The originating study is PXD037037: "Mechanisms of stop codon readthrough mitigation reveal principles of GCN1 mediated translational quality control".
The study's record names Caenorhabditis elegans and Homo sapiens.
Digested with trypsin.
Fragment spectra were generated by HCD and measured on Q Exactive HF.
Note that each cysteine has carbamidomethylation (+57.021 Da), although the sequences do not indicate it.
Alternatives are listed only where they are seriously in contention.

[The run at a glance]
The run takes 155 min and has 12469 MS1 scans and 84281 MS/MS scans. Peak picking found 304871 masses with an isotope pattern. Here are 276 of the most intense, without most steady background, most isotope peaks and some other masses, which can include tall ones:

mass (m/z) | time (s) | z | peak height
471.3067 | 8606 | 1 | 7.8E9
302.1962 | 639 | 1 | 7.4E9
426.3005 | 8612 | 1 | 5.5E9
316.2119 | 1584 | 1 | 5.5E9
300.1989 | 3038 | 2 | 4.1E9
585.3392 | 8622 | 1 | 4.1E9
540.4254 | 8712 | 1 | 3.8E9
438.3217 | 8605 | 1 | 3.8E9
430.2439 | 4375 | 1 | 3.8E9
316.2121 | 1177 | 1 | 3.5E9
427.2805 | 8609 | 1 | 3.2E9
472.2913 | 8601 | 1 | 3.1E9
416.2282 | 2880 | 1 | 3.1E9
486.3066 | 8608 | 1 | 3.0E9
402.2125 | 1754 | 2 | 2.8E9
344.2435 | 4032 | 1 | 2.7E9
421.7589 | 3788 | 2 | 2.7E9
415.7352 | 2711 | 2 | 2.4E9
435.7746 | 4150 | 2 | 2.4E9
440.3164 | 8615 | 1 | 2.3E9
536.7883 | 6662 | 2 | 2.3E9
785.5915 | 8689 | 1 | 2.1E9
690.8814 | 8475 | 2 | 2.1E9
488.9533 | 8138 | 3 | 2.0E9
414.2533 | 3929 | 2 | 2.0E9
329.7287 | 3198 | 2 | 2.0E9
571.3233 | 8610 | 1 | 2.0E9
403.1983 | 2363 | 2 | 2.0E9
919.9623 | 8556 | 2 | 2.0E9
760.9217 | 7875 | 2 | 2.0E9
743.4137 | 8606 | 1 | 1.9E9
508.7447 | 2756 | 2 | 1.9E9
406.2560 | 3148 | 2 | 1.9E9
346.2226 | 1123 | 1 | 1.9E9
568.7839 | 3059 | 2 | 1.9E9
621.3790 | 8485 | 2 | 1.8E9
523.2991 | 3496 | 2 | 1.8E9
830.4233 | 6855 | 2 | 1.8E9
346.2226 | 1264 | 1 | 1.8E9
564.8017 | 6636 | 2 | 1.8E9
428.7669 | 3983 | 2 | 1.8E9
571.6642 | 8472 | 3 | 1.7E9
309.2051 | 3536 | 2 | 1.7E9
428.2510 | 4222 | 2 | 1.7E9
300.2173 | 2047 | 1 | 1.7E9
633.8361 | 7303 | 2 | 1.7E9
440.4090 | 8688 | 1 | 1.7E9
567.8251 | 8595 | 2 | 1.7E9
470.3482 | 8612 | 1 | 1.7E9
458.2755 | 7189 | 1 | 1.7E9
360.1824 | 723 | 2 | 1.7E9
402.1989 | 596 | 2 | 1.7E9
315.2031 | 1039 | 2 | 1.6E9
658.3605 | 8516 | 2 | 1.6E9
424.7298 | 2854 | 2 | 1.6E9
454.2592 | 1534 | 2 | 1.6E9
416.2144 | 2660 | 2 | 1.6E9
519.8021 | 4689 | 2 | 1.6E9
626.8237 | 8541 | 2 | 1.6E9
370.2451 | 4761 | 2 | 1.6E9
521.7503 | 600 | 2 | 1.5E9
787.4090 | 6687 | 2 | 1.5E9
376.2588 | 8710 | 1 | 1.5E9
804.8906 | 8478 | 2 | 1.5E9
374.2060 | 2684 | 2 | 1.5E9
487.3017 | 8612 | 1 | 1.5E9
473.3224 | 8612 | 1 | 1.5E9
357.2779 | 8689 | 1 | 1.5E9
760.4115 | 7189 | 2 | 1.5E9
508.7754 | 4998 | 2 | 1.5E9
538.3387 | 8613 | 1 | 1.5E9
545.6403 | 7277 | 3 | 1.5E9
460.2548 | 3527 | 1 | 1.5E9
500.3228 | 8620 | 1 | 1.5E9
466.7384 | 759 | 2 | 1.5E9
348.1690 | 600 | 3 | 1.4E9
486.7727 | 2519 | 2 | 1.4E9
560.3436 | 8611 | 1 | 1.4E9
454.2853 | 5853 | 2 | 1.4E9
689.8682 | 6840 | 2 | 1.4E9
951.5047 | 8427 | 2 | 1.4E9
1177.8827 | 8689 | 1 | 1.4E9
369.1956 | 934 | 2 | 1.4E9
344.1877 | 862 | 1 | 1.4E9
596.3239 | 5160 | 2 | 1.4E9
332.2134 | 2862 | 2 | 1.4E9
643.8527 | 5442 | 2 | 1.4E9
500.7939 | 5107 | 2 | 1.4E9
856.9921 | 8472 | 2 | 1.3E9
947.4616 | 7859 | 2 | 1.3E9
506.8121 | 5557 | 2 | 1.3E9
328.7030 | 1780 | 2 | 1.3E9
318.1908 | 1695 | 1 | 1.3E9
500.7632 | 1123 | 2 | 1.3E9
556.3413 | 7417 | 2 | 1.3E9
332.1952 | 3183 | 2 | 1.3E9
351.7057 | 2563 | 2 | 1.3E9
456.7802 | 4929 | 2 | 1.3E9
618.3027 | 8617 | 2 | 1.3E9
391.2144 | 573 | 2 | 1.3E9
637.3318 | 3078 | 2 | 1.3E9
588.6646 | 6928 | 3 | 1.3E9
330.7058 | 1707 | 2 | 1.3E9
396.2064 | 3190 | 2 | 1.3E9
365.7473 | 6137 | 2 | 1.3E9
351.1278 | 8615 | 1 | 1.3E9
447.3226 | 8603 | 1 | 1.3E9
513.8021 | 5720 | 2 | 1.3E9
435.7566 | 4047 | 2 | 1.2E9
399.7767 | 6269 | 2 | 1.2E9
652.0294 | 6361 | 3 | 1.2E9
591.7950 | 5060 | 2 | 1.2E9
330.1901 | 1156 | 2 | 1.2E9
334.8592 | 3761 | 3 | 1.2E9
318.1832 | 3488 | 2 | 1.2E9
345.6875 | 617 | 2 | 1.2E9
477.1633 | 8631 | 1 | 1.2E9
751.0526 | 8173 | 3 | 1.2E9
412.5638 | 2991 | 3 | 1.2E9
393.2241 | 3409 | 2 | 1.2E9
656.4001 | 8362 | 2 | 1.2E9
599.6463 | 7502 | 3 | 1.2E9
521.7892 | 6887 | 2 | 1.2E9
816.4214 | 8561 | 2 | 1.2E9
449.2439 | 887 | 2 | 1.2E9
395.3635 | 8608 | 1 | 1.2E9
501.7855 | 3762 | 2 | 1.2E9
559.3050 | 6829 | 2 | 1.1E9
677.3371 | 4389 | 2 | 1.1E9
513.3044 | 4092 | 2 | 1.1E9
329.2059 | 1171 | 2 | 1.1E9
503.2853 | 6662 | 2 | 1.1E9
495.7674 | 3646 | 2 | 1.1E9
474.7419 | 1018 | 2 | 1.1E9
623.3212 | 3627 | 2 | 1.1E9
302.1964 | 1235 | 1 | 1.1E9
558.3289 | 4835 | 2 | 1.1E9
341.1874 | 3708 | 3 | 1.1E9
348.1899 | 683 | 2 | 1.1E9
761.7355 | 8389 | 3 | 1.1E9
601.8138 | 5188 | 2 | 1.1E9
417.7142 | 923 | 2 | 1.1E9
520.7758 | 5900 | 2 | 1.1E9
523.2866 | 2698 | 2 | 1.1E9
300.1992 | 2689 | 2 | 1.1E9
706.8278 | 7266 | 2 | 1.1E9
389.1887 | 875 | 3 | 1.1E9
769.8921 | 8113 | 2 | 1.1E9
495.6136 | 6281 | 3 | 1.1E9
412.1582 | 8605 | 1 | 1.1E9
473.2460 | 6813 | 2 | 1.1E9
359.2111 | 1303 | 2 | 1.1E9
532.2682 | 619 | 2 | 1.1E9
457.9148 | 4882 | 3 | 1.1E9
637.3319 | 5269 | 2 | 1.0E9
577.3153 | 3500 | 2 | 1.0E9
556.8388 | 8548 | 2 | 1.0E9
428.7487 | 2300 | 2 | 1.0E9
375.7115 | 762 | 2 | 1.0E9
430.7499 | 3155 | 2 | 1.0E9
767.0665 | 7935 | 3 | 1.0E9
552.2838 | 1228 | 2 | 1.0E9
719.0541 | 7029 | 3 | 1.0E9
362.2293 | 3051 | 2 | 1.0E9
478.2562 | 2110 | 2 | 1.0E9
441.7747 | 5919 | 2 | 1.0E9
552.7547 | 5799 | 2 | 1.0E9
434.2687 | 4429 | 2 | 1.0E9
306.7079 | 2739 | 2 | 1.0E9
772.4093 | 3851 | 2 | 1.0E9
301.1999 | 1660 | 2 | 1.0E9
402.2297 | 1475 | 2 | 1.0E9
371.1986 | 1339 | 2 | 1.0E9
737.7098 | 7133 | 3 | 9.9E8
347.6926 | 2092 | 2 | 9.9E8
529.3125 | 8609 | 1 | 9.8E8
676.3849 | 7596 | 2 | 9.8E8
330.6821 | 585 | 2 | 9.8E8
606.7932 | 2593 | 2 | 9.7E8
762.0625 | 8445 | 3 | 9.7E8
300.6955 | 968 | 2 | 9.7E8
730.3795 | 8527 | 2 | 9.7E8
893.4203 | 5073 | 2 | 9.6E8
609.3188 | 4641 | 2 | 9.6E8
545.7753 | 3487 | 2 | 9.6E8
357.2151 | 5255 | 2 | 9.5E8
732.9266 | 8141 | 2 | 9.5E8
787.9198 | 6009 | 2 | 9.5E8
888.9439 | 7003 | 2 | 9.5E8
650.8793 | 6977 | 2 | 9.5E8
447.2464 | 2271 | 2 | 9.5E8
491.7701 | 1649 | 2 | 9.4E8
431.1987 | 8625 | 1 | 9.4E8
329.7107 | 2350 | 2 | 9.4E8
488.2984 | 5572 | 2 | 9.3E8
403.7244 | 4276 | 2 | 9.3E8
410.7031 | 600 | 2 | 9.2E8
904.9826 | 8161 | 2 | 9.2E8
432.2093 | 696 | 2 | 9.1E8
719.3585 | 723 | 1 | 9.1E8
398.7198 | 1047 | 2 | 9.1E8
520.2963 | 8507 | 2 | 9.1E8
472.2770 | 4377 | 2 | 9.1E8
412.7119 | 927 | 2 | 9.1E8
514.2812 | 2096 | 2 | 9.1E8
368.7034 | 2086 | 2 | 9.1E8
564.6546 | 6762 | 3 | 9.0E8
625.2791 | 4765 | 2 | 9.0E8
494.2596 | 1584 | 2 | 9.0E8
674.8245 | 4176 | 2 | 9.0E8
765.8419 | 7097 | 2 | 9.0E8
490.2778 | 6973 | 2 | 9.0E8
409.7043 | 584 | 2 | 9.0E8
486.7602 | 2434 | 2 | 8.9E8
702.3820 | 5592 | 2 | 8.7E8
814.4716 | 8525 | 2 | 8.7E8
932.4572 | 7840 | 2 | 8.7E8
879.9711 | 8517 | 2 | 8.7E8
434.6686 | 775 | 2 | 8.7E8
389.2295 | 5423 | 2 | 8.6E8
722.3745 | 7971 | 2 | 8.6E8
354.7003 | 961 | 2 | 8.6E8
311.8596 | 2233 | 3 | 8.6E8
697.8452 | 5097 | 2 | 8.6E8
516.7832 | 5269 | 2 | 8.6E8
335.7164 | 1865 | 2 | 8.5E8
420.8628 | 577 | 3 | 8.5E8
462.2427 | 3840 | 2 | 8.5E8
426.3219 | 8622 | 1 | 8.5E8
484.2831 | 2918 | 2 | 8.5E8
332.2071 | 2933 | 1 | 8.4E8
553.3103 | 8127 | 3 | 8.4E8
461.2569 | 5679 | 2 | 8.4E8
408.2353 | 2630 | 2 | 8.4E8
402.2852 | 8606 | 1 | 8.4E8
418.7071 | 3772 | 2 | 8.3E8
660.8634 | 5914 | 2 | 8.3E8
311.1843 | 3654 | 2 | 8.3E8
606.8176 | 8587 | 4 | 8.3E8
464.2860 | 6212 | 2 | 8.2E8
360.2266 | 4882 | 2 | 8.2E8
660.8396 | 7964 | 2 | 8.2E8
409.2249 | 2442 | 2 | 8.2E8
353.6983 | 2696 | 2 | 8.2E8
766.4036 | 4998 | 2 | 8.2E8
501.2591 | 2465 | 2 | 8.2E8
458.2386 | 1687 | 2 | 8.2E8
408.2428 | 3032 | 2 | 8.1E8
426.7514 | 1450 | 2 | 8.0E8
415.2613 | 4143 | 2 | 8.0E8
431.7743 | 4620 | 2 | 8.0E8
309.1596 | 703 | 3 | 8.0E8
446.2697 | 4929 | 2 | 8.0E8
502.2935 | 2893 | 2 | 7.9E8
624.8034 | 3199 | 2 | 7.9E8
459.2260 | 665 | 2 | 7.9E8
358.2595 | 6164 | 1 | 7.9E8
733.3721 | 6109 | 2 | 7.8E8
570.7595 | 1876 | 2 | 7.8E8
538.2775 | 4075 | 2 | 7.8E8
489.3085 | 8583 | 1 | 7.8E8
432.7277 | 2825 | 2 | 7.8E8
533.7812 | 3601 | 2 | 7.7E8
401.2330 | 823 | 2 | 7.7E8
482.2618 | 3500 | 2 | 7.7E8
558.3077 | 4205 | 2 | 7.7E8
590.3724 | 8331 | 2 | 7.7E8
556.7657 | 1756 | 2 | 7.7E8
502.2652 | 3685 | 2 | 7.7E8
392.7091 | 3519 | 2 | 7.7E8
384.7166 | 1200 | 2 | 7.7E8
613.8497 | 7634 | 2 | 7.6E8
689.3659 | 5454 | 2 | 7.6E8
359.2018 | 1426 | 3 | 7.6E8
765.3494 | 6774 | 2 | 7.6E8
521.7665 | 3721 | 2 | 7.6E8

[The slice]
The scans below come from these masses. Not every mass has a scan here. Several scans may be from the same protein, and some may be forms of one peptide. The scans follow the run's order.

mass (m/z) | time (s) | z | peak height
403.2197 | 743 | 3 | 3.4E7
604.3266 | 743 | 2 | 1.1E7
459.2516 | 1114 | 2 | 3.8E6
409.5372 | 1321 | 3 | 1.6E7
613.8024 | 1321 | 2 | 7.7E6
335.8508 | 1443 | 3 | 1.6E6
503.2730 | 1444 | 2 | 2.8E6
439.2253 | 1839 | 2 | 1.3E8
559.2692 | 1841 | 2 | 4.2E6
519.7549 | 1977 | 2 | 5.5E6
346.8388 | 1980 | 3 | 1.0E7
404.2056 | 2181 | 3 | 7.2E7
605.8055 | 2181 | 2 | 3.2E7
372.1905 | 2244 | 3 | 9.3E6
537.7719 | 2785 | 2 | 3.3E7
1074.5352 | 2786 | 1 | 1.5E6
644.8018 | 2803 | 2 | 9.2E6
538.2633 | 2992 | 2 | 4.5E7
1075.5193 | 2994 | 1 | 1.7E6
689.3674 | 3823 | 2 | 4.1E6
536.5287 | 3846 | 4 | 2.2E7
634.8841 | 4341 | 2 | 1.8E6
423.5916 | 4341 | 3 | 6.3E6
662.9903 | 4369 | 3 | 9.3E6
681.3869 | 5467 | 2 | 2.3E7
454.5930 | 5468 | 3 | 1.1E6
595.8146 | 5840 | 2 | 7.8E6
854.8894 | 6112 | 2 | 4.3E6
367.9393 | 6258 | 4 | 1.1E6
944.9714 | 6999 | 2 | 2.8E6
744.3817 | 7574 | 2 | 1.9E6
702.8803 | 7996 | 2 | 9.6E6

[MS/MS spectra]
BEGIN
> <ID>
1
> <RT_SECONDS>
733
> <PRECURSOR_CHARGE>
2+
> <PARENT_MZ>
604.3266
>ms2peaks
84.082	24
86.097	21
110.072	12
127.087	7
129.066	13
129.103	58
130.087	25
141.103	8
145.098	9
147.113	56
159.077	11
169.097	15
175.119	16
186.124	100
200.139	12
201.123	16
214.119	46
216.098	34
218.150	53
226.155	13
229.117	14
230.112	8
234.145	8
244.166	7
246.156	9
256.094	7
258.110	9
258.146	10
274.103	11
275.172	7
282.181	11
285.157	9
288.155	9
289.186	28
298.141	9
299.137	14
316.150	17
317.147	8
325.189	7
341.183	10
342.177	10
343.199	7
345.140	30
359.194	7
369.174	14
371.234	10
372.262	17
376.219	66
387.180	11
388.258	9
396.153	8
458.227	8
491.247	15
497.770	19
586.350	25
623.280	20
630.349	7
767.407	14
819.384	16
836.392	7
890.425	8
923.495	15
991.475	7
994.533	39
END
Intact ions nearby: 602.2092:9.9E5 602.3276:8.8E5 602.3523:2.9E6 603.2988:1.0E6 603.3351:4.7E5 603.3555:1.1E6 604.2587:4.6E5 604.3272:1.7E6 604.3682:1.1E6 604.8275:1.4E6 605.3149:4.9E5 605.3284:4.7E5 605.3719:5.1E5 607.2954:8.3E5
Sequence: NVAGVHEEPKK
Posterior probability: 0.99
Other contenders: -
Source protein: HIG1 domain-containing protein (CELE_M05D6.5, Q21524)
Annotation:
y1 147.113
y3 372.262
y5 630.349
y6 767.407
y8 923.495
y9 994.533
y9^2 497.770
b2 214.119
b3 285.157
b4 342.177
b8 836.392
y1-H2O 129.103
y1-NH3 130.087
a2 186.124
int(HEE) 396.153
K-NH3 immonium 84.082
H immonium 110.072

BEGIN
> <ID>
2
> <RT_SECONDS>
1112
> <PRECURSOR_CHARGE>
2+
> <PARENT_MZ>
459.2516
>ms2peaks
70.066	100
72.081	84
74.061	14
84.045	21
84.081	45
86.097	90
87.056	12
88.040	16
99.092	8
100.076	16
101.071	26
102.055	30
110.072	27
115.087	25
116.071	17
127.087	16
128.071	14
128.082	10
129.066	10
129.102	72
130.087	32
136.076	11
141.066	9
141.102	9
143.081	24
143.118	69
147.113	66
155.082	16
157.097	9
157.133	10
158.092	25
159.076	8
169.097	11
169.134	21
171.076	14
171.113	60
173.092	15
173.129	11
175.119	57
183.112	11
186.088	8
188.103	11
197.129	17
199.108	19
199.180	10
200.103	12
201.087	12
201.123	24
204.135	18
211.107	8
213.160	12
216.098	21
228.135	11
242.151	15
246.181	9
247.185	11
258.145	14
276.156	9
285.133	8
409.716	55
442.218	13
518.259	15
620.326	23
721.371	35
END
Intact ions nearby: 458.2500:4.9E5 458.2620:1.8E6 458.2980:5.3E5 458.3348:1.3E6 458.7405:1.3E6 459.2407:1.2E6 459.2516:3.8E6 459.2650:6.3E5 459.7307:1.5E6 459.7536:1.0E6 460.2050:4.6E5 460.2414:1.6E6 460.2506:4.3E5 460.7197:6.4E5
Sequence: VPTATTAEK
Posterior probability: 0.99
Other contenders: -
Source protein: Sugar phosphate transporter domain-containing protein (CELE_Y47G6A.7, Q9N3S9)
Annotation:
y1 147.113
y2 276.156
y6 620.326
y7 721.371
y8^2 409.716
b2 197.129
y1-H2O 129.102
y1-NH3 130.087
y2-H2O 258.145
a2 169.134
P immonium 70.066
V immonium 72.081
T immonium 74.061
E-H2O immonium 84.045
K-NH3 immonium 84.081
E immonium 102.055

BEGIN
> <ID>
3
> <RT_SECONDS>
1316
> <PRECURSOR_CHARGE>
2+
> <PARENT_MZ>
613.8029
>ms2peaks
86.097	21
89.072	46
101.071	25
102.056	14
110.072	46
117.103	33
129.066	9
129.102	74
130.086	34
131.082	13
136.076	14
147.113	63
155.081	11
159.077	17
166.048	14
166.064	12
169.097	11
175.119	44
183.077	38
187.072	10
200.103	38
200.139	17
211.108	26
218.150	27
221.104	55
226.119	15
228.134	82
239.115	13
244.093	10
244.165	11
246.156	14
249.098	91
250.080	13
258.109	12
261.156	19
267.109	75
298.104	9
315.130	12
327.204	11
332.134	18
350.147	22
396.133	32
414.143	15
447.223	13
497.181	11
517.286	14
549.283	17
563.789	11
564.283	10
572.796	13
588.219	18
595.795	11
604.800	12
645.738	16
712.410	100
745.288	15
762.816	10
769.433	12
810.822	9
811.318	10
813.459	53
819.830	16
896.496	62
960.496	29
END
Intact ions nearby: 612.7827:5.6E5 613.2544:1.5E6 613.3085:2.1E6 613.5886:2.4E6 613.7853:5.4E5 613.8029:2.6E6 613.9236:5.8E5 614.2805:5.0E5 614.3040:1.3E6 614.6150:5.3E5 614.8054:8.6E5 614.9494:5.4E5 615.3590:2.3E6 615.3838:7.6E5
Sequence: EHM(ox)TPQQLAR
Posterior probability: 0.99
Other contenders: -
Source protein: HIG1 domain-containing protein (CELE_M05D6.5, Q21524)
Annotation:
y1 175.119
y2 246.156
y6 712.410
y7 813.459
y8 960.496
y9^2 549.283
b2 267.109
b3 414.143
y8-CH4SO 896.496
b2-H2O 249.098
b3-CH4SO 350.147
b3-H2O 396.133
b4-H2O 497.181
a1 102.056
a2 239.115
p-H2O^2 604.800
L/I immonium 86.097
Q immonium 101.071
H immonium 110.072

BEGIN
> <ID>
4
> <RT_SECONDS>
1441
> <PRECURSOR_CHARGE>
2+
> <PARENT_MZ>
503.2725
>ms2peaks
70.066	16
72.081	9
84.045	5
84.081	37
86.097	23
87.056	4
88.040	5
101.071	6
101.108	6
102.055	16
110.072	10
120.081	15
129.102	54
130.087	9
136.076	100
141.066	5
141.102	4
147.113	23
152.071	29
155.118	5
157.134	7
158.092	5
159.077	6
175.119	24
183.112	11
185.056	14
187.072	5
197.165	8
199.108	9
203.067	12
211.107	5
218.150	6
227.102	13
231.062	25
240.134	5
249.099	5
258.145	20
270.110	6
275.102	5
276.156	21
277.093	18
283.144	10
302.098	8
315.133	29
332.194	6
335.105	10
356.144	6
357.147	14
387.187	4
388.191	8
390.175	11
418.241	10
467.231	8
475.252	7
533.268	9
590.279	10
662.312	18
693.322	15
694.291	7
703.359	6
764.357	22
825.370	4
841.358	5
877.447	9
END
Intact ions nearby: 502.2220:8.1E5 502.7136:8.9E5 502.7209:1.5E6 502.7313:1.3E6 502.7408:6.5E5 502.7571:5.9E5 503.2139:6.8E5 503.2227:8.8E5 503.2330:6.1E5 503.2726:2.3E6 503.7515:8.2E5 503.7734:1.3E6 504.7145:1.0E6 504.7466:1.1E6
Sequence: KIAPEYER
Posterior probability: 0.99
Other contenders: -
Source protein: Protein disulfide-isomerase (pdi-3, G5ED07)
Annotation:
y1 175.119
y3 467.231
y5 693.322
y6 764.357
y7 877.447
y1-NH3 158.092
a1 101.108
P immonium 70.066
E-H2O immonium 84.045
K-NH3 immonium 84.081
L/I immonium 86.097
E immonium 102.055
Y immonium 136.076
Probably mixed in: DDALDAQEK (2+), giving y1 147.113, b2 231.062, y2 276.156, b3 302.098, y4 475.252, y5 590.279, y6 703.359

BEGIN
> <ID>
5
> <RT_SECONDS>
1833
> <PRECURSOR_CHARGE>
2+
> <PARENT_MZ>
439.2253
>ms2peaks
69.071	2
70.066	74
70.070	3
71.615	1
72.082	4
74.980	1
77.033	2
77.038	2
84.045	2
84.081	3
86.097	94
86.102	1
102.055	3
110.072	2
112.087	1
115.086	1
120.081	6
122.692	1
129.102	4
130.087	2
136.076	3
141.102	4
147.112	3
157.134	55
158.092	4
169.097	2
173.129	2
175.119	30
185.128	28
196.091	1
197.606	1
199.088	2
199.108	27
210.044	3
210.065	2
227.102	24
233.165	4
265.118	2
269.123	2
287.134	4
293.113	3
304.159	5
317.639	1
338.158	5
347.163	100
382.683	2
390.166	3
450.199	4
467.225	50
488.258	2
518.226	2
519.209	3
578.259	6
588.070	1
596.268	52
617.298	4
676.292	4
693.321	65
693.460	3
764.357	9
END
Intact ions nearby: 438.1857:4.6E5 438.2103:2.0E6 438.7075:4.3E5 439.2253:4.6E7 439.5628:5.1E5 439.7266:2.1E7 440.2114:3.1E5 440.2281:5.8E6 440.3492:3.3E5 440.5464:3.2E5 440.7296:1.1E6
Relative to scan 4, the neutral mass is about 128.09 Da lighter. The peaks in common include scan 4's y1, y3, y5 and y6.
Sequence: IAPEYER
Posterior probability: 0.99
Other contenders: -
Source protein: Protein disulfide-isomerase (pdi-3, G5ED07)
Annotation:
y1 175.119
y2 304.159
y3 467.225
y4 596.268
y5 693.321
y5^2 347.163
y6 764.357
y6^2 382.683
b2 185.128
y1-NH3 158.092
y2-NH3 287.134
y3-NH3 450.199
y4-H2O 578.259
y5-NH3 676.292
y5-H2O^2 338.158
a2 157.134
int(AP-CO) 141.102
int(AP) 169.097
int(PE-CO) 199.108
int(PE) 227.102
int(EY-CO) 265.118
int(EY) 293.113
int(PEY) 390.166
int(PEYE) 519.209
P immonium 70.066
E-H2O immonium 84.045
L/I immonium 86.097
E immonium 102.055
R-NH3 immonium 112.087
Y immonium 136.076

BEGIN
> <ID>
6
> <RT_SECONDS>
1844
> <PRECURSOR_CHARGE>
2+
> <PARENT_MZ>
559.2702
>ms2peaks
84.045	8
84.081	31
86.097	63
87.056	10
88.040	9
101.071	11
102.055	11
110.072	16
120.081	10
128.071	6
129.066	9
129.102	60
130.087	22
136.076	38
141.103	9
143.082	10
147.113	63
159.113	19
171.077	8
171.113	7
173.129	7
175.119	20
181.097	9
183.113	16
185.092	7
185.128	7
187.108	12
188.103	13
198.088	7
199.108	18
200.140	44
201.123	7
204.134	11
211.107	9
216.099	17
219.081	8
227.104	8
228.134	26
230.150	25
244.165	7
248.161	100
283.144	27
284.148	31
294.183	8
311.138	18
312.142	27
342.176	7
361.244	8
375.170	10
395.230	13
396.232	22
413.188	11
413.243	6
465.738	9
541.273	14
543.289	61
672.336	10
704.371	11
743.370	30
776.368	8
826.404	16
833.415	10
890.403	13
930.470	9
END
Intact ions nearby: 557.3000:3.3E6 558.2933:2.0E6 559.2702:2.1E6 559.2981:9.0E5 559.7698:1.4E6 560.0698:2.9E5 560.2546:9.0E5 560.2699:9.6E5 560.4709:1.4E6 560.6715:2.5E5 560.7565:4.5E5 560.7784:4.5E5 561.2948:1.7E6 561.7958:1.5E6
Sequence: NLM(ox)AEPSPSR
Posterior probability: 0.80
Other contenders: another sequence or form (0.20)
Source protein: Putative thiosulfate sulfurtransferase mpst-1 (mpst-1, O17730), if the peptide is right
Annotation:
y1 175.119
y5 543.289
y6 672.336
y7 743.370
y8 890.403
b2 228.134
b3 375.170
y3-NH3 342.176
y8-CH4SO 826.404
b2-NH3 211.107
a1 87.056
a2 200.140
E-H2O immonium 84.045
L/I immonium 86.097
E immonium 102.055

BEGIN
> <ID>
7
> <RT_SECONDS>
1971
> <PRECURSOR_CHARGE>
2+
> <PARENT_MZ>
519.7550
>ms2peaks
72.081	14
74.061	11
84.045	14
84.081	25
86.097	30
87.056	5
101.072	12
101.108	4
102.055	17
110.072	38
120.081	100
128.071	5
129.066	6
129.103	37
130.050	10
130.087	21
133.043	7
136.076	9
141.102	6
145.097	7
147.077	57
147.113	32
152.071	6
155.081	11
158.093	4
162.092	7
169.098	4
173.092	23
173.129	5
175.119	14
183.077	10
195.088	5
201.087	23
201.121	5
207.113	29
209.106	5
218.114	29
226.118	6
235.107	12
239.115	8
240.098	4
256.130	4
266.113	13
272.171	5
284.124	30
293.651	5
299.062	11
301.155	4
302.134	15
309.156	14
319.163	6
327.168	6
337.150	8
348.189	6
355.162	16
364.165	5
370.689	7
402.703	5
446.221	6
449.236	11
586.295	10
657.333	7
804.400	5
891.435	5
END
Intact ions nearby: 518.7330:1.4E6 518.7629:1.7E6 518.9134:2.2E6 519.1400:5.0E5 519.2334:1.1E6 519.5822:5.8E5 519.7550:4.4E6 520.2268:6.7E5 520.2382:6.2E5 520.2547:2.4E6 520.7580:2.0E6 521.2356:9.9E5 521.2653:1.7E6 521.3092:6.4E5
Sequence: FSFAHTSNK
Posterior probability: 0.99
Other contenders: -
Source protein: Protein disulfide-isomerase (pdi-3, G5ED07)
Annotation:
y1 147.113
y3 348.189
y4 449.236
y5 586.295
y5^2 293.651
y6 657.333
y7 804.400
y7^2 402.703
y8 891.435
y8^2 446.221
b2 235.107
y1-H2O 129.103
y1-NH3 130.087
b3-H2O 364.165
a2 207.113
T immonium 74.061
K-NH3 immonium 84.081
N immonium 87.056
K immonium 101.108
H immonium 110.072
F immonium 120.081

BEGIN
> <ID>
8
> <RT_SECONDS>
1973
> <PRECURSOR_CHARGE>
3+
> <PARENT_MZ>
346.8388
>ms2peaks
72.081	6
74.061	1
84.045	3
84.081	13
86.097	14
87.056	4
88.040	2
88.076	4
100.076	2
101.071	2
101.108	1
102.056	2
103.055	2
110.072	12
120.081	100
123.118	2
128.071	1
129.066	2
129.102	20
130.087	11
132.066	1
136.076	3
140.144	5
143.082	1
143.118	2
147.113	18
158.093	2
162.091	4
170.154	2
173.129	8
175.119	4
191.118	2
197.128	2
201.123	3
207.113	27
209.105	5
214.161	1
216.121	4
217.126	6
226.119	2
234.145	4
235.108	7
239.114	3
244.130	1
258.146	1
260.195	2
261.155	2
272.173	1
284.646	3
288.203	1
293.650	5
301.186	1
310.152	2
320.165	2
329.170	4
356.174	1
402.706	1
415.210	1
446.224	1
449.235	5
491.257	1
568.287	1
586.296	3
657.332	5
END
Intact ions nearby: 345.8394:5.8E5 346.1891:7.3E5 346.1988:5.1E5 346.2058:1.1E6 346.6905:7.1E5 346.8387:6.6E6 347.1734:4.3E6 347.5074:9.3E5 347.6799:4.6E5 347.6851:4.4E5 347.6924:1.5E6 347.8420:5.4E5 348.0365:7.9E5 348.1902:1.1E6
The same neutral mass as scan 7, at another charge and at about the same time. Recurring here: scan 7's b2, y1, y4, y5, y5^2, y6, y7^2 and y8^2.
Sequence: FSFAHTSNK
Posterior probability: 0.99
Other contenders: -
Source protein: Protein disulfide-isomerase (pdi-3, G5ED07)
Annotation:
y1 147.113
y1^2 74.061
y2 261.155
y4 449.235
y5 586.296
y5^2 293.650
y6 657.332
y6^2 329.170
y7^2 402.706
y8^2 446.224
b2 235.108
y1-H2O 129.102
y1-NH3 130.087
y2-NH3 244.130
y5-H2O 568.287
y5-H2O^2 284.646
y6-H2O^2 320.165
a2 207.113
int(AH) 209.105
int(HT) 239.114
int(AHT) 310.152
int(FAH) 356.174
K-NH3 immonium 84.081
N immonium 87.056
K immonium 101.108
H immonium 110.072
F immonium 120.081

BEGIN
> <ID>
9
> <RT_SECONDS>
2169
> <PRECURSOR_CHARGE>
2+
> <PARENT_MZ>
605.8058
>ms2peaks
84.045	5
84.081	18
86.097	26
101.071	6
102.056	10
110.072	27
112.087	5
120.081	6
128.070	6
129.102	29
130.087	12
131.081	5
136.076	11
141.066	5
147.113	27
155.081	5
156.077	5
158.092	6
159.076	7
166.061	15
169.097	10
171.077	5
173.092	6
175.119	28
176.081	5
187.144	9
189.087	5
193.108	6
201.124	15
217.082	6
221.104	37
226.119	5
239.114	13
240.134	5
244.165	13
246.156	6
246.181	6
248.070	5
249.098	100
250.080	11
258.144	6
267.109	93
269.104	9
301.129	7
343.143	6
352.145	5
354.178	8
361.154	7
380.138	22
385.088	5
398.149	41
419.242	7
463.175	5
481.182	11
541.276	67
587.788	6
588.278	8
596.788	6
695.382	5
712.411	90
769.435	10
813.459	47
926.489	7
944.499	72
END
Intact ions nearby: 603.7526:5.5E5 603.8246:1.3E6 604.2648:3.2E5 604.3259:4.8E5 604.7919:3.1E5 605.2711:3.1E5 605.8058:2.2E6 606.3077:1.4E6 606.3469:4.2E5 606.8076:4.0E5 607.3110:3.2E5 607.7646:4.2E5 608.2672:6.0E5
Against scan 3, the neutral mass is about 15.99 Da lighter. Shared peaks include scan 3's b2, y1, y2, y6 and y7. Shifted by that mass: that scan's b3 to 398.149, y8 to 944.499.
Sequence: EHMTPQQLAR
Posterior probability: 0.99
Other contenders: -
Source protein: HIG1 domain-containing protein (CELE_M05D6.5, Q21524)
Annotation:
y1 175.119
y2 246.156
y6 712.411
y7 813.459
y8 944.499
b2 267.109
b3 398.149
y1-NH3 158.092
y6-NH3 695.382
y8-H2O 926.489
b2-H2O 249.098
b3-H2O 380.138
b4-H2O 481.182
a1 102.056
a2 239.114
int(PQ) 226.119
int(PQQ) 354.178
E-H2O immonium 84.045
L/I immonium 86.097
Q immonium 101.071
H immonium 110.072
R-NH3 immonium 112.087

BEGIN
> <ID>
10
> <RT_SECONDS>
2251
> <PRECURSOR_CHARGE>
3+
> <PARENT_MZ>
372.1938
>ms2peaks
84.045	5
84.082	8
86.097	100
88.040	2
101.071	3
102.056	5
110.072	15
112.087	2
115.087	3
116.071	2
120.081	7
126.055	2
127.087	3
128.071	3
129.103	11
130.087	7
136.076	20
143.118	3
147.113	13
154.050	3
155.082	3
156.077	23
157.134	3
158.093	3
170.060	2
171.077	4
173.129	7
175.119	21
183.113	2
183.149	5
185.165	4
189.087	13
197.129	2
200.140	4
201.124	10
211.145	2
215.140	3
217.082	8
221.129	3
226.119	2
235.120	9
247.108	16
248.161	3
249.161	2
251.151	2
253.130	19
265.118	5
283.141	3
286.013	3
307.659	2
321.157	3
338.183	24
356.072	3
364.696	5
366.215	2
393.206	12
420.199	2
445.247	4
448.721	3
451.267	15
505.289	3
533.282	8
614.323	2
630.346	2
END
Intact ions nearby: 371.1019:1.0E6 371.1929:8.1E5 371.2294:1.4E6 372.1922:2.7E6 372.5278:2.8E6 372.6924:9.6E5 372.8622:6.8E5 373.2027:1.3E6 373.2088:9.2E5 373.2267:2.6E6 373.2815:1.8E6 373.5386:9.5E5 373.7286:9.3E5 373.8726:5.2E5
Sequence: ISEGPQHLPH
Posterior probability: 0.99
Other contenders: -
Source protein: Putative thiosulfate sulfurtransferase mpst-1 (mpst-1, O17730)
Annotation:
y1 156.077
y2 253.130
y3 366.215
y6^2 364.696
y7^2 393.206
b2 201.124
y2-H2O 235.120
y5-NH3^2 307.659
y8-H2O^2 448.721
b2-H2O 183.113
a2 173.129
int(GP-CO) 127.087
int(GP) 155.082
int(LP-CO) 183.149
int(SE-CO) 189.087
int(LP) 211.145
int(SE) 217.082
int(PQ) 226.119
int(HL) 251.151
int(GPQ) 283.141
int(GPQH) 420.199
E-H2O immonium 84.045
L/I immonium 86.097
Q immonium 101.071
E immonium 102.056
H immonium 110.072

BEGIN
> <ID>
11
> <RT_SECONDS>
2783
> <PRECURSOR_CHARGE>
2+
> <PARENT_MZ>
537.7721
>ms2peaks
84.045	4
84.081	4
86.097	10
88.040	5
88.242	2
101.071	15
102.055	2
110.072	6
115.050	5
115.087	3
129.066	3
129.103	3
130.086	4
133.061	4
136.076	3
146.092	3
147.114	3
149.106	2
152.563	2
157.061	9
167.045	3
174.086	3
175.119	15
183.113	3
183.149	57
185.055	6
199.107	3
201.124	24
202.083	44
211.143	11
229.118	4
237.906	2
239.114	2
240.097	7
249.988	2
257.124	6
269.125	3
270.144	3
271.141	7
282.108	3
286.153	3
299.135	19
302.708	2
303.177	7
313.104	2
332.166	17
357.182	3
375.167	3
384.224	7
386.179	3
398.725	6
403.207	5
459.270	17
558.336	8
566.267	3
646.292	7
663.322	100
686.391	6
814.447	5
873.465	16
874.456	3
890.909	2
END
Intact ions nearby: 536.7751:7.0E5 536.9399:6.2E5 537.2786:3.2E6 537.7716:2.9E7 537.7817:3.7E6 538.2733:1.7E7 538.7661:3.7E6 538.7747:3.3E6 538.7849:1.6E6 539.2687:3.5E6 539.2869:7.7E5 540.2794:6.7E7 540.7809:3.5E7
Sequence: SNPIPYNGGR
Posterior probability: 0.99
Other contenders: -
Source protein: Protein disulfide-isomerase (pdi-3, G5ED07)
Annotation:
y1 175.119
y4 403.207
y5 566.267
y6 663.322
y6^2 332.166
y8 873.465
b2 202.083
b3 299.135
y4-NH3 386.179
y6-NH3 646.292
b2-NH3 185.055
b3-NH3 282.108
a2 174.086
a3 271.141
int(GG) 115.050
int(PI-CO) 183.149
int(PI) 211.143
int(PYN) 375.167
L/I immonium 86.097
Y immonium 136.076

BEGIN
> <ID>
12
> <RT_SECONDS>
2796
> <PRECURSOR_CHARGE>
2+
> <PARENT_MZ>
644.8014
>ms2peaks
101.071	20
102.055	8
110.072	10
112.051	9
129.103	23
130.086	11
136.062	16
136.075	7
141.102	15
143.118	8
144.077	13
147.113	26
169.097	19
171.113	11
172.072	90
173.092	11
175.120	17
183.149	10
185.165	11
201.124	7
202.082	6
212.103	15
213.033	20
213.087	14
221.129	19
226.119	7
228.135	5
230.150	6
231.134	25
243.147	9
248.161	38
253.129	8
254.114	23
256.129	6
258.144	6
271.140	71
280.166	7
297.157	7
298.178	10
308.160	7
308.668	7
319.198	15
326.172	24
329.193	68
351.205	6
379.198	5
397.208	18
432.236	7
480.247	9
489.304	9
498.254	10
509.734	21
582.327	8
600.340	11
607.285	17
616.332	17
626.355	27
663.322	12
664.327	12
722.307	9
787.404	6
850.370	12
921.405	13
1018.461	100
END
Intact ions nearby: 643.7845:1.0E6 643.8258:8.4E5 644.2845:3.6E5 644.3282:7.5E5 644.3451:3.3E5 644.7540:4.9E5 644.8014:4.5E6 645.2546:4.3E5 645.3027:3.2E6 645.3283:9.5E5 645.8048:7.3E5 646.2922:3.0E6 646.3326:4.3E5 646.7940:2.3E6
Sequence: NGVPAQDYDGPR
Posterior probability: 0.99
Other contenders: -
Source protein: Protein disulfide-isomerase (pdi-3, G5ED07)
Annotation:
y1 175.120
y3 329.193
y5 607.285
y6 722.307
y7 850.370
y8 921.405
y9 1018.461
y9^2 509.734
b2 172.072
b3 271.140
b3-H2O 253.129
b3-NH3 254.114
a2 144.077
a3 243.147
int(PA-CO) 141.102
int(PA) 169.097
int(PAQ) 297.157
Q immonium 101.071
Y immonium 136.075

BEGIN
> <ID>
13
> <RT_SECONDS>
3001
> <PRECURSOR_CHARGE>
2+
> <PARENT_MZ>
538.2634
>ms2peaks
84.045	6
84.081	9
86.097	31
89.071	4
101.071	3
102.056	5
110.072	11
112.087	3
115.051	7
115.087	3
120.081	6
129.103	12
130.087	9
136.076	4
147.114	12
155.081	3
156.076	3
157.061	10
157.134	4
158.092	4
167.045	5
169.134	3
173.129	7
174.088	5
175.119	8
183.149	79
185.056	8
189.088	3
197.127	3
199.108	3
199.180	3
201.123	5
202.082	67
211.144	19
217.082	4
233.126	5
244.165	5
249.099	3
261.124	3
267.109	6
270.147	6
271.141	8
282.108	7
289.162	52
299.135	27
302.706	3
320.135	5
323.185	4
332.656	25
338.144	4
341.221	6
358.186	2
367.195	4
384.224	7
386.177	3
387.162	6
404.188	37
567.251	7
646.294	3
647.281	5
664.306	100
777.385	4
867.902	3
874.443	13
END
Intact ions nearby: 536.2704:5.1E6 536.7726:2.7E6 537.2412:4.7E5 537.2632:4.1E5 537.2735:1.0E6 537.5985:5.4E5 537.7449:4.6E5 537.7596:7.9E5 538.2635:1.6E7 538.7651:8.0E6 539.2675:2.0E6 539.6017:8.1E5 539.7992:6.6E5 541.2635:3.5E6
Compared with scan 11, this peptide measures about 0.98 Da heavier. Shared peaks include scan 11's b2, b3 and y1. Shifted by that mass, divided by the ion's charge: scan 11's y4 to 404.188, y5 to 567.251, y6 to 664.306, y6^2 to 332.656, y8 to 874.443.
Sequence: SNPIPYN(deam)GGR
Posterior probability: 0.98
Other contenders: -
Source protein: Protein disulfide-isomerase (pdi-3, G5ED07)
Annotation:
y1 175.119
y3 289.162
y4 404.188
y5 567.251
y6 664.306
y6^2 332.656
y7 777.385
y8 874.443
b2 202.082
b3 299.135
y1-NH3 158.092
y4-H2O 386.177
y4-NH3 387.162
y6-NH3 647.281
b2-NH3 185.056
b3-NH3 282.108
a2 174.088
a3 271.141
int(GG) 115.051
int(PI-CO) 183.149
int(PI) 211.144
int(PY) 261.124
L/I immonium 86.097
R-NH3 immonium 112.087
Y immonium 136.076

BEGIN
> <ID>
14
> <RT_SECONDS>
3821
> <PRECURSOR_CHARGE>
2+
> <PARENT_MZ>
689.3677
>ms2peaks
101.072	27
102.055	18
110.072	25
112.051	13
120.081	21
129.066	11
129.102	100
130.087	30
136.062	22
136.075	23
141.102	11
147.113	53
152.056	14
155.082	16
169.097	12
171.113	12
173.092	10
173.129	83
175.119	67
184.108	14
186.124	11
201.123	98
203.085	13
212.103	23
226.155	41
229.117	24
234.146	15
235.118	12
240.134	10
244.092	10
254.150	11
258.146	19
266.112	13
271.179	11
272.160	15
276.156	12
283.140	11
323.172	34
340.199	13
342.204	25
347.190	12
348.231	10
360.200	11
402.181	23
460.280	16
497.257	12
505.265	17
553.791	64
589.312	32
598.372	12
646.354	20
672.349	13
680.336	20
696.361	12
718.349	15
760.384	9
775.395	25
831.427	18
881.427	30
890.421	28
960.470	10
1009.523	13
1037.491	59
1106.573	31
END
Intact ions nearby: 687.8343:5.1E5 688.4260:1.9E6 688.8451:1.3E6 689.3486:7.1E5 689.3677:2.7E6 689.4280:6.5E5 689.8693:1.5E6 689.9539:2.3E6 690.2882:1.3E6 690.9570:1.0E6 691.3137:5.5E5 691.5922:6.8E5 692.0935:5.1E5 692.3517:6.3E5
Sequence: SLAPKYEELAEK
Posterior probability: 0.99
Other contenders: -
Source protein: Protein disulfide-isomerase (pdi-3, G5ED07)
Annotation:
y1 147.113
y2 276.156
y3 347.190
y4 460.280
y5 589.312
y7 881.427
y8 1009.523
y8^2 505.265
y9 1106.573
y9^2 553.791
b2 201.123
b3 272.160
y1-H2O 129.102
y1-NH3 130.087
y2-H2O 258.146
b3-H2O 254.150
a2 173.129
int(PKYEEL) 760.384
E immonium 102.055
Y immonium 136.075

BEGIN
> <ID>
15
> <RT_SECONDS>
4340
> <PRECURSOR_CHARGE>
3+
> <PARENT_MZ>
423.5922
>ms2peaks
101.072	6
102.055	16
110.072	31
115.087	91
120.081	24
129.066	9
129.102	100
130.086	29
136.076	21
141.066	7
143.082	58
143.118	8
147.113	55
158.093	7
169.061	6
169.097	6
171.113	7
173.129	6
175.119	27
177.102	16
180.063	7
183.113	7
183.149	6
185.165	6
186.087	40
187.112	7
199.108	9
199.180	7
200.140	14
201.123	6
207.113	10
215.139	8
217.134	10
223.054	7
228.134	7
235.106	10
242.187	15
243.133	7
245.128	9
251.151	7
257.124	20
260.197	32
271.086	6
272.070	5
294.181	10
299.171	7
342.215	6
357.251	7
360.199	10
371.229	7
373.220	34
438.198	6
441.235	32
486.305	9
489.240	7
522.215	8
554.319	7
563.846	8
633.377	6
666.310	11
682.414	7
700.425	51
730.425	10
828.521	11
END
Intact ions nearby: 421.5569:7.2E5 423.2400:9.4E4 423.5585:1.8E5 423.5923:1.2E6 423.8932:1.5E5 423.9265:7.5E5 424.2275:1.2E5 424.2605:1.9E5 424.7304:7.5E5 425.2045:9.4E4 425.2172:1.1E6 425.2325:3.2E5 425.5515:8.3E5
Sequence: AAANLKPTLEIK
Posterior probability: 0.90
Other contenders: -
Source protein: Fatty acid-binding protein homolog 6 (lbp-6, O01812)
Annotation:
y1 147.113
y2 260.197
y6 700.425
y7 828.521
y10^2 563.846
b2 143.082
y1-H2O 129.102
y1-NH3 130.086
y2-H2O 242.187
y3-H2O 371.229
y6-H2O 682.414
a2 115.087
int(AAN) 257.124
int(ANL) 299.171
int(PTLE) 441.235
int(PTLEI) 554.319
E immonium 102.055

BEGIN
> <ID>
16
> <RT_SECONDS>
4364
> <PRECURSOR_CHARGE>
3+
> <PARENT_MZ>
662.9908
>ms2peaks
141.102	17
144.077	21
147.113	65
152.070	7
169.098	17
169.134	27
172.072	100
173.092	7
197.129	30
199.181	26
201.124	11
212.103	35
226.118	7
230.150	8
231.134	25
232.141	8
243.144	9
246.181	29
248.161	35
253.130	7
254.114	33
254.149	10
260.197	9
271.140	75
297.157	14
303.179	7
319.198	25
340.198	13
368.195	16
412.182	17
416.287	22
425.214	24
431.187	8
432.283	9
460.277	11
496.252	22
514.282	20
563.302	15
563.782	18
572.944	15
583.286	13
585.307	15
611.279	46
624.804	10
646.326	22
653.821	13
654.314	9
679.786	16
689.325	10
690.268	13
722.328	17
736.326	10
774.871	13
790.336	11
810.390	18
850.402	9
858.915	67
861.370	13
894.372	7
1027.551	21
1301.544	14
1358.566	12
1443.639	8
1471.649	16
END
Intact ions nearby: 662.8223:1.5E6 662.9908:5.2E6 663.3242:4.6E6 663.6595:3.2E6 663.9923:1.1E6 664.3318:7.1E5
Compared with scan 12, this peptide measures about 698.36 Da heavier. Shared peaks include that scan's b2 and b3. Shifted by that mass, divided by the ion's charge: scan 12's y3 to 1027.551 (y10 here), y9^2 to 858.915 (y16^2 here).
Sequence: NGVPAQDYDGPRDADGIVK
Posterior probability: 0.90
Other contenders: -
Source protein: Protein disulfide-isomerase (pdi-3, G5ED07)
Annotation:
y1 147.113
y2 246.181
y4 416.287
y10 1027.551
y10^2 514.282
y14^2 774.871
y15^2 810.390
y16^2 858.915
y16^3 572.944
b2 172.072
b3 271.140
b4 368.195
y16-NH3^2 850.402
b3-H2O 253.130
b3-NH3 254.114
a2 144.077
a3 243.144
a4 340.198
int(PA-CO) 141.102
int(PA) 169.098
int(VP-CO) 169.134
int(VP) 197.129
int(GVP) 254.149
int(PAQ) 297.157
int(PAQD) 412.182

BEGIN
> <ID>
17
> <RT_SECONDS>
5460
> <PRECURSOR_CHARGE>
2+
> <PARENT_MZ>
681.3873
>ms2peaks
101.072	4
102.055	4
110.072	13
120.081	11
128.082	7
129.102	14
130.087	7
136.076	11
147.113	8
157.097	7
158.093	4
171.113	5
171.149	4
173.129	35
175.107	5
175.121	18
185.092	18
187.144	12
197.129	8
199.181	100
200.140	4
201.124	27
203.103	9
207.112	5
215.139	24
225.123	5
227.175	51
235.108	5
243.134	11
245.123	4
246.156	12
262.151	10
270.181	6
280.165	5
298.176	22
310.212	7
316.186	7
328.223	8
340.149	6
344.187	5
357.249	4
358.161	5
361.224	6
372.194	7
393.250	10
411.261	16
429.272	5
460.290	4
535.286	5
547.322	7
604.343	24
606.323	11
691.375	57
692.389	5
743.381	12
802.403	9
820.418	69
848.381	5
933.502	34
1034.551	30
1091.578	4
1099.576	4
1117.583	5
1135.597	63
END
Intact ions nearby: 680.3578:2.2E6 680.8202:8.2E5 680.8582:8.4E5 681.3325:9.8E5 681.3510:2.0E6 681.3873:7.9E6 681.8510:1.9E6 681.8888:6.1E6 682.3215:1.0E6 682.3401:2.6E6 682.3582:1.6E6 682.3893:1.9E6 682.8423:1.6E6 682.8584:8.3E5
Sequence: LITTLESGSVVSR
Posterior probability: 0.99
Other contenders: -
Source protein: Fatty acid-binding protein homolog 6 (lbp-6, O01812)
Annotation:
y1 175.121
y2 262.151
y3 361.224
y4 460.290
y5 547.322
y6 604.343
y7 691.375
y8 820.418
y9 933.502
y10 1034.551
y11 1135.597
b2 227.175
b3 328.223
b4 429.272
y1-NH3 158.093
y2-NH3 245.123
y8-H2O 802.403
y11-H2O 1117.583
b3-H2O 310.212
b4-H2O 411.261
a2 199.181
int(TT-CO) 175.107
int(TT-H2O) 185.092
int(IT-CO) 187.144
int(IT-H2O) 197.129
int(TT) 203.103
int(IT) 215.139
int(LE-H2O) 225.123
int(LE) 243.134
int(ITT-H2O) 298.176
int(ITT) 316.186
E immonium 102.055

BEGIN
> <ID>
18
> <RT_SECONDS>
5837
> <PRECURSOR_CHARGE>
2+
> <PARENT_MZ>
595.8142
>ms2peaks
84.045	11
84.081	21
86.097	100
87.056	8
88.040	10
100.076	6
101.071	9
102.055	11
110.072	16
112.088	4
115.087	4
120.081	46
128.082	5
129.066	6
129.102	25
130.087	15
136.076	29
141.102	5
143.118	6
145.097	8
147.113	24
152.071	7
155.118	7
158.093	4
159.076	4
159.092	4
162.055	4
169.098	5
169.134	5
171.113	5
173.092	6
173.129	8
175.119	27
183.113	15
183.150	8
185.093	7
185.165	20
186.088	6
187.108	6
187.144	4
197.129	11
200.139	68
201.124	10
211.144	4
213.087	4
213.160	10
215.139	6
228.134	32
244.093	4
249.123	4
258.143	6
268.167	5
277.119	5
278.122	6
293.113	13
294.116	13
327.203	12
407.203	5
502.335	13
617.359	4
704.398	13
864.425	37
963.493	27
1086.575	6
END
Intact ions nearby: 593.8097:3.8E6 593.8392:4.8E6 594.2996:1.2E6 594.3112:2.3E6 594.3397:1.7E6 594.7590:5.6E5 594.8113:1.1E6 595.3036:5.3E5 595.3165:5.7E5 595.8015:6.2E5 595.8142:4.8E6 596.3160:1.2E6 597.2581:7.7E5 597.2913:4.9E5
Sequence: NLVCSDLLTR
Posterior probability: 0.99
Other contenders: -
Source protein: ATP-dependent RNA helicase cgh-1 (cgh-1, Q95YF3)
Annotation:
y1 175.119
y4 502.335
y5 617.359
y6 704.398
y7 864.425
y8 963.493
b2 228.134
b3 327.203
y1-NH3 158.093
a1 87.056
a2 200.139
int(LV-CO) 185.165
int(LT-CO) 187.144
int(LT-H2O) 197.129
int(LV) 213.160
int(LT) 215.139
L/I immonium 86.097
D immonium 88.040
R-NH3 immonium 112.088

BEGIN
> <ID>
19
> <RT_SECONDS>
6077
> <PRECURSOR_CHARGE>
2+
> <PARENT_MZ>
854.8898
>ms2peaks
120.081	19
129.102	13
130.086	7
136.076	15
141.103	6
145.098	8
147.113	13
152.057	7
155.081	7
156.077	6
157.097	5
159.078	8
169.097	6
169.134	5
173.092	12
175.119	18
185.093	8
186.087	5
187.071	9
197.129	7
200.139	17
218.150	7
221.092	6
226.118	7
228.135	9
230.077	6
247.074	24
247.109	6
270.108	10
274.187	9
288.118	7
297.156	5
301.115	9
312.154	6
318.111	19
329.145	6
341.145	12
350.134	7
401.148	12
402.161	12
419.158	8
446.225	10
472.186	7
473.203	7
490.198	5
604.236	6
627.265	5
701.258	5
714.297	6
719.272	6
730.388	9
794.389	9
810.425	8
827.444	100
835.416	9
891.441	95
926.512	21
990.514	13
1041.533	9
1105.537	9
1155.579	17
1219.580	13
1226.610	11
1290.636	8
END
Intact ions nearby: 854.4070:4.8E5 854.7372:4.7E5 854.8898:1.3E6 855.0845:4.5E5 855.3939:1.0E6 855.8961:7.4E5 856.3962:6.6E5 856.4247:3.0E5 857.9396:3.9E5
Sequence: MDATANDVPPM(ox)FEVR
Posterior probability: 0.99
Other contenders: -
Source protein: Protein disulfide-isomerase (pdi-3, G5ED07)
Annotation:
y1 175.119
y2 274.187
y6 794.389
y7 891.441
y7^2 446.225
y8 990.514
y9 1105.537
y10 1219.580
y11 1290.636
b2 247.074
b3 318.111
b4 419.158
b5 490.198
b6 604.236
b7 719.272
y6-CH4SO 730.388
y7-CH4SO 827.444
y8-CH4SO 926.512
y9-CH4SO 1041.533
y10-CH4SO 1155.579
b4-H2O 401.148
b5-H2O 472.186
b7-H2O 701.258
int(DAT-H2O) 270.108
int(DAT) 288.118
int(AND) 301.115
int(DVP) 312.154
int(NDV) 329.145
int(TAND) 402.161
F immonium 120.081

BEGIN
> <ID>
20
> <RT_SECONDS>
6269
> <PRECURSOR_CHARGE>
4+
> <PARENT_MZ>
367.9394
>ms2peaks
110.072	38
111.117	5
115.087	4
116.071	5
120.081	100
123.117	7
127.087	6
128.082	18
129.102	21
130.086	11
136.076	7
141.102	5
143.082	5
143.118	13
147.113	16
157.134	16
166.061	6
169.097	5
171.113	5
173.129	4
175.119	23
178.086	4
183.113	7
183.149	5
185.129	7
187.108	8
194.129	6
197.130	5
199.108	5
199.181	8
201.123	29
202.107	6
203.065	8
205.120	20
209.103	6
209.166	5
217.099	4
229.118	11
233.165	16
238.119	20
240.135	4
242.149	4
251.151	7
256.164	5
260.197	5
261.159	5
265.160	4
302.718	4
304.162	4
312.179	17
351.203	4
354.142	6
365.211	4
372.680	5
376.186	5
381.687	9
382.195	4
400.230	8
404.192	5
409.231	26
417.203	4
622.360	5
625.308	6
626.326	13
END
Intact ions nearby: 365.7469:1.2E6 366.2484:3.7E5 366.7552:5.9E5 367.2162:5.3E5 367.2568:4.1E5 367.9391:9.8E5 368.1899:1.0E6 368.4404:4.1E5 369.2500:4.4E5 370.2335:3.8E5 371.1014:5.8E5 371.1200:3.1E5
Sequence: LFDLFAHTDPHR
Posterior probability: 0.99
Other contenders: -
Source protein: sphinganine-1-phosphate aldolase (spl-3, Q966E7)
Annotation:
y1 175.119
y2 312.179
y3 409.231
y3^2 205.120
y5 625.308
y5^3 209.103
y6^2 381.687
y7^2 417.203
b2 261.159
b3 376.186
y6-H2O^2 372.680
a2 233.165
int(DL-CO) 201.123
int(DL) 229.118
int(HTD) 354.142
H immonium 110.072
F immonium 120.081

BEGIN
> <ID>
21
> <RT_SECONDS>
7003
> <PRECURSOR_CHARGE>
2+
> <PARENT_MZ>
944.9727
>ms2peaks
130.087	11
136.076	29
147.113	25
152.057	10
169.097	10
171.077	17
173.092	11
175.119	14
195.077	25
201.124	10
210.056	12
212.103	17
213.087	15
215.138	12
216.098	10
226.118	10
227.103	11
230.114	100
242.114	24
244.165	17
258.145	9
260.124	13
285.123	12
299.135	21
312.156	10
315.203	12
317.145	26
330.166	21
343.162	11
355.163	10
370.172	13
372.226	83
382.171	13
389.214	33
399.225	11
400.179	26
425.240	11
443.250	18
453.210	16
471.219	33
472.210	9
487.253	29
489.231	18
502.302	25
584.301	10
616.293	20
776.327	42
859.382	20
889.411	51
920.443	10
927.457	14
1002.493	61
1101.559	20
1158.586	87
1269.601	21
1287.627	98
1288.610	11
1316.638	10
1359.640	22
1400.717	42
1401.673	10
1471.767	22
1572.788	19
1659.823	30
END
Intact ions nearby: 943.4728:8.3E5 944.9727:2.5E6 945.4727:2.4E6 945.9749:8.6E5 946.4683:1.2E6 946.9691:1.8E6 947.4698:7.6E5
Sequence: TQSTAIEGVLLCEDGPAK
Posterior probability: 0.99
Other contenders: -
Source protein: Transthyretin-like family protein (ttr-7, Q7YZH4)
Annotation:
y1 147.113
y3 315.203
y4 372.226
y5 487.253
y6 616.293
y7 776.327
y8 889.411
y9 1002.493
y10 1101.559
y11 1158.586
y12 1287.627
y13 1400.717
y14 1471.767
y15 1572.788
y16 1659.823
b2 230.114
b3 317.145
b5 489.231
y1-NH3 130.087
y2-NH3 201.124
y12-H2O 1269.601
b2-H2O 212.103
b2-NH3 213.087
b3-H2O 299.135
b4-H2O 400.179
b5-H2O 471.219
b5-NH3 472.210
b6-H2O 584.301
int(PA) 169.097
int(TA) 173.092
int(QS) 216.098
int(GPA) 226.118
int(STA-H2O) 242.114
int(STA) 260.124
int(IEGV) 399.225

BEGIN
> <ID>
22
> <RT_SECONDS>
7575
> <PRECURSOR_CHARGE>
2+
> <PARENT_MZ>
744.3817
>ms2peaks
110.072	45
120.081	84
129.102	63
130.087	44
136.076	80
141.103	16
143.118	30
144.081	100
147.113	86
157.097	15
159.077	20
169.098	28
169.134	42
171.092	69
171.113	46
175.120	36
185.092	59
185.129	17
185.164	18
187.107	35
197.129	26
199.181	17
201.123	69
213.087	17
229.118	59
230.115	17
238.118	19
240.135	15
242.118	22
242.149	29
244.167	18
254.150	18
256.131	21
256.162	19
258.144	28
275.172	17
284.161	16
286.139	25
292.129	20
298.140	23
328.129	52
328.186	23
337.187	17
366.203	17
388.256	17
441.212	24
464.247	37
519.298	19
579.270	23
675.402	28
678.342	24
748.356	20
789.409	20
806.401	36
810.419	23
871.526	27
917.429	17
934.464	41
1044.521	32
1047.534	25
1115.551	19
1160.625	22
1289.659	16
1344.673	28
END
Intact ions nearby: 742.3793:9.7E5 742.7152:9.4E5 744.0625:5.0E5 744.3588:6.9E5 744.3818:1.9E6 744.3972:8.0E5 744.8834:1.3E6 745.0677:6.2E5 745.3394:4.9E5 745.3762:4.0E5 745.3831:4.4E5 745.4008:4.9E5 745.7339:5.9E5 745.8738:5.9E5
Sequence: LGTTASFYQMLQK
Posterior probability: 0.99
Other contenders: -
Source protein: sphinganine-1-phosphate aldolase (spl-3, Q966E7)
Annotation:
y1 147.113
y2 275.172
y3 388.256
y4 519.298
y6 810.419
y8 1044.521
y9 1115.551
b2 171.113
b7 678.342
y1-H2O 129.102
y1-NH3 130.087
y2-NH3 258.144
b3-H2O 254.150
a2 143.118
a3 244.167
F immonium 120.081
Y immonium 136.076

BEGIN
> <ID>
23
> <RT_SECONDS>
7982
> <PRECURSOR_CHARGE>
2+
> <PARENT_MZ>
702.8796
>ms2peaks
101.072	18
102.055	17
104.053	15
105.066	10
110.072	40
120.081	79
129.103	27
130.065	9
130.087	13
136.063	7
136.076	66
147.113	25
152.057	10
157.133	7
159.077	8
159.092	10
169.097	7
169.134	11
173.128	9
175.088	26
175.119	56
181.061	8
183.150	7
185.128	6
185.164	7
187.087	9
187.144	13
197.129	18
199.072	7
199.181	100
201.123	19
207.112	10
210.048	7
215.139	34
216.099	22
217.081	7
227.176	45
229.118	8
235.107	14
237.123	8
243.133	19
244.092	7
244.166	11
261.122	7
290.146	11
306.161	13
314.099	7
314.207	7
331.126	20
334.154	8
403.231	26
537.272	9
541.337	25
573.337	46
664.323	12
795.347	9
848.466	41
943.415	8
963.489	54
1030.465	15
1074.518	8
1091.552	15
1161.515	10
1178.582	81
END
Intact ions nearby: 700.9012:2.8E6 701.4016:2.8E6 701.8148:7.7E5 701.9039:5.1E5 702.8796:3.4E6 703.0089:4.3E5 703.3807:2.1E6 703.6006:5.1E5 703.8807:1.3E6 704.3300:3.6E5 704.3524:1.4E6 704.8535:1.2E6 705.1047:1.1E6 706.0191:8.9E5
Sequence: LLSQDFQGILDR
Posterior probability: 0.99
Other contenders: -
Source protein: ATP-dependent RNA helicase cgh-1 (cgh-1, Q95YF3)
Annotation:
y1 175.119
y2 290.146
y3 403.231
y5 573.337
y7 848.466
y8 963.489
y9 1091.552
y10 1178.582
b2 227.176
b3 314.207
y9-NH3 1074.518
y9-H2O^2 537.272
a2 199.181
int(LS-CO) 173.128
int(LS) 201.123
int(SQ) 216.099
int(LD) 229.118
int(QD) 244.092
int(SQD) 331.126
Q immonium 101.072
F immonium 120.081

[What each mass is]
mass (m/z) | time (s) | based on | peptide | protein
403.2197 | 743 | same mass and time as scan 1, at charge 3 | NVAGVHEEPKK | HIG1 domain-containing protein (Q21524)
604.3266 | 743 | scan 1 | NVAGVHEEPKK | HIG1 domain-containing protein (Q21524)
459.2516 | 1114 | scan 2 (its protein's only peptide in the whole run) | VPTATTAEK | Sugar phosphate transporter domain-containing protein (Q9N3S9) (rests on one peptide)
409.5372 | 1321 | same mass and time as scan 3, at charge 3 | EHM(ox)TPQQLAR | HIG1 domain-containing protein (Q21524)
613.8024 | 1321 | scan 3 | EHM(ox)TPQQLAR | HIG1 domain-containing protein (Q21524)
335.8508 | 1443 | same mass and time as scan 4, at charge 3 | KIAPEYER | pdi-3
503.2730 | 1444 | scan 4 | KIAPEYER | pdi-3
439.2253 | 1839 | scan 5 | IAPEYER | pdi-3
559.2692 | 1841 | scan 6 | NLM(ox)AEPSPSR (uncertain) | mpst-1, if the peptide is right
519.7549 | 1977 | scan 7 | FSFAHTSNK | pdi-3
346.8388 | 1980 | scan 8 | FSFAHTSNK | pdi-3
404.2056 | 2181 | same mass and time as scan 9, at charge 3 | EHMTPQQLAR | HIG1 domain-containing protein (Q21524)
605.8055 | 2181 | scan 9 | EHMTPQQLAR | HIG1 domain-containing protein (Q21524)
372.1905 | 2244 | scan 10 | ISEGPQHLPH | mpst-1
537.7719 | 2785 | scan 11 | SNPIPYNGGR | pdi-3
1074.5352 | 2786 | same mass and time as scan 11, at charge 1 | SNPIPYNGGR | pdi-3
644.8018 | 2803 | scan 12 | NGVPAQDYDGPR | pdi-3
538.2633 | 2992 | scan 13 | SNPIPYN(deam)GGR | pdi-3
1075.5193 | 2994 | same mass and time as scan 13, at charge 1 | SNPIPYN(deam)GGR | pdi-3
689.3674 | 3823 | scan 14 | SLAPKYEELAEK | pdi-3
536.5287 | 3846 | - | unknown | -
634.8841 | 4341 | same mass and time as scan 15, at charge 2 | AAANLKPTLEIK | lbp-6
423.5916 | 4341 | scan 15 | AAANLKPTLEIK | lbp-6
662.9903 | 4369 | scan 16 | NGVPAQDYDGPRDADGIVK | pdi-3
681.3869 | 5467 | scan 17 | LITTLESGSVVSR | lbp-6
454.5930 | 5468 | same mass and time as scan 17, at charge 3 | LITTLESGSVVSR | lbp-6
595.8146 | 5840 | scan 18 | NLVCSDLLTR | cgh-1
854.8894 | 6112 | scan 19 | MDATANDVPPM(ox)FEVR | pdi-3
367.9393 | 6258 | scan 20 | LFDLFAHTDPHR | spl-3
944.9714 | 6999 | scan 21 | TQSTAIEGVLLCEDGPAK | ttr-7
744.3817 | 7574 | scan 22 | LGTTASFYQMLQK | spl-3
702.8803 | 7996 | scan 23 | LLSQDFQGILDR | cgh-1

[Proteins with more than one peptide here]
- Scans 1, 3 and 9: 2 peptides of HIG1 domain-containing protein (CELE_M05D6.5, Q21524). These scans cover residues 10-20 and 28-37 of its 143 residues.
- Scans 4, 5, 7, 8, 11, 12, 13, 14, 16 and 19: 8 peptides of Protein disulfide-isomerase (pdi-3, G5ED07). These scans cover residues 54-61, 103-121, 176-184, 397-408, 419-433 and 447-456 of its 488 residues.
- Scans 15 and 17: 2 peptides of Fatty acid-binding protein homolog 6 (lbp-6, O01812). These scans cover residues 33-44 and 117-129 of its 135 residues.
- Scans 18 and 23: 2 peptides of ATP-dependent RNA helicase cgh-1 (cgh-1, Q95YF3). These scans cover residues 197-208 and 333-342 of its 430 residues.
- Scans 20 and 22: 2 peptides of sphinganine-1-phosphate aldolase (spl-3, Q966E7). These scans cover residues 158-169 and 515-527 of its 606 residues.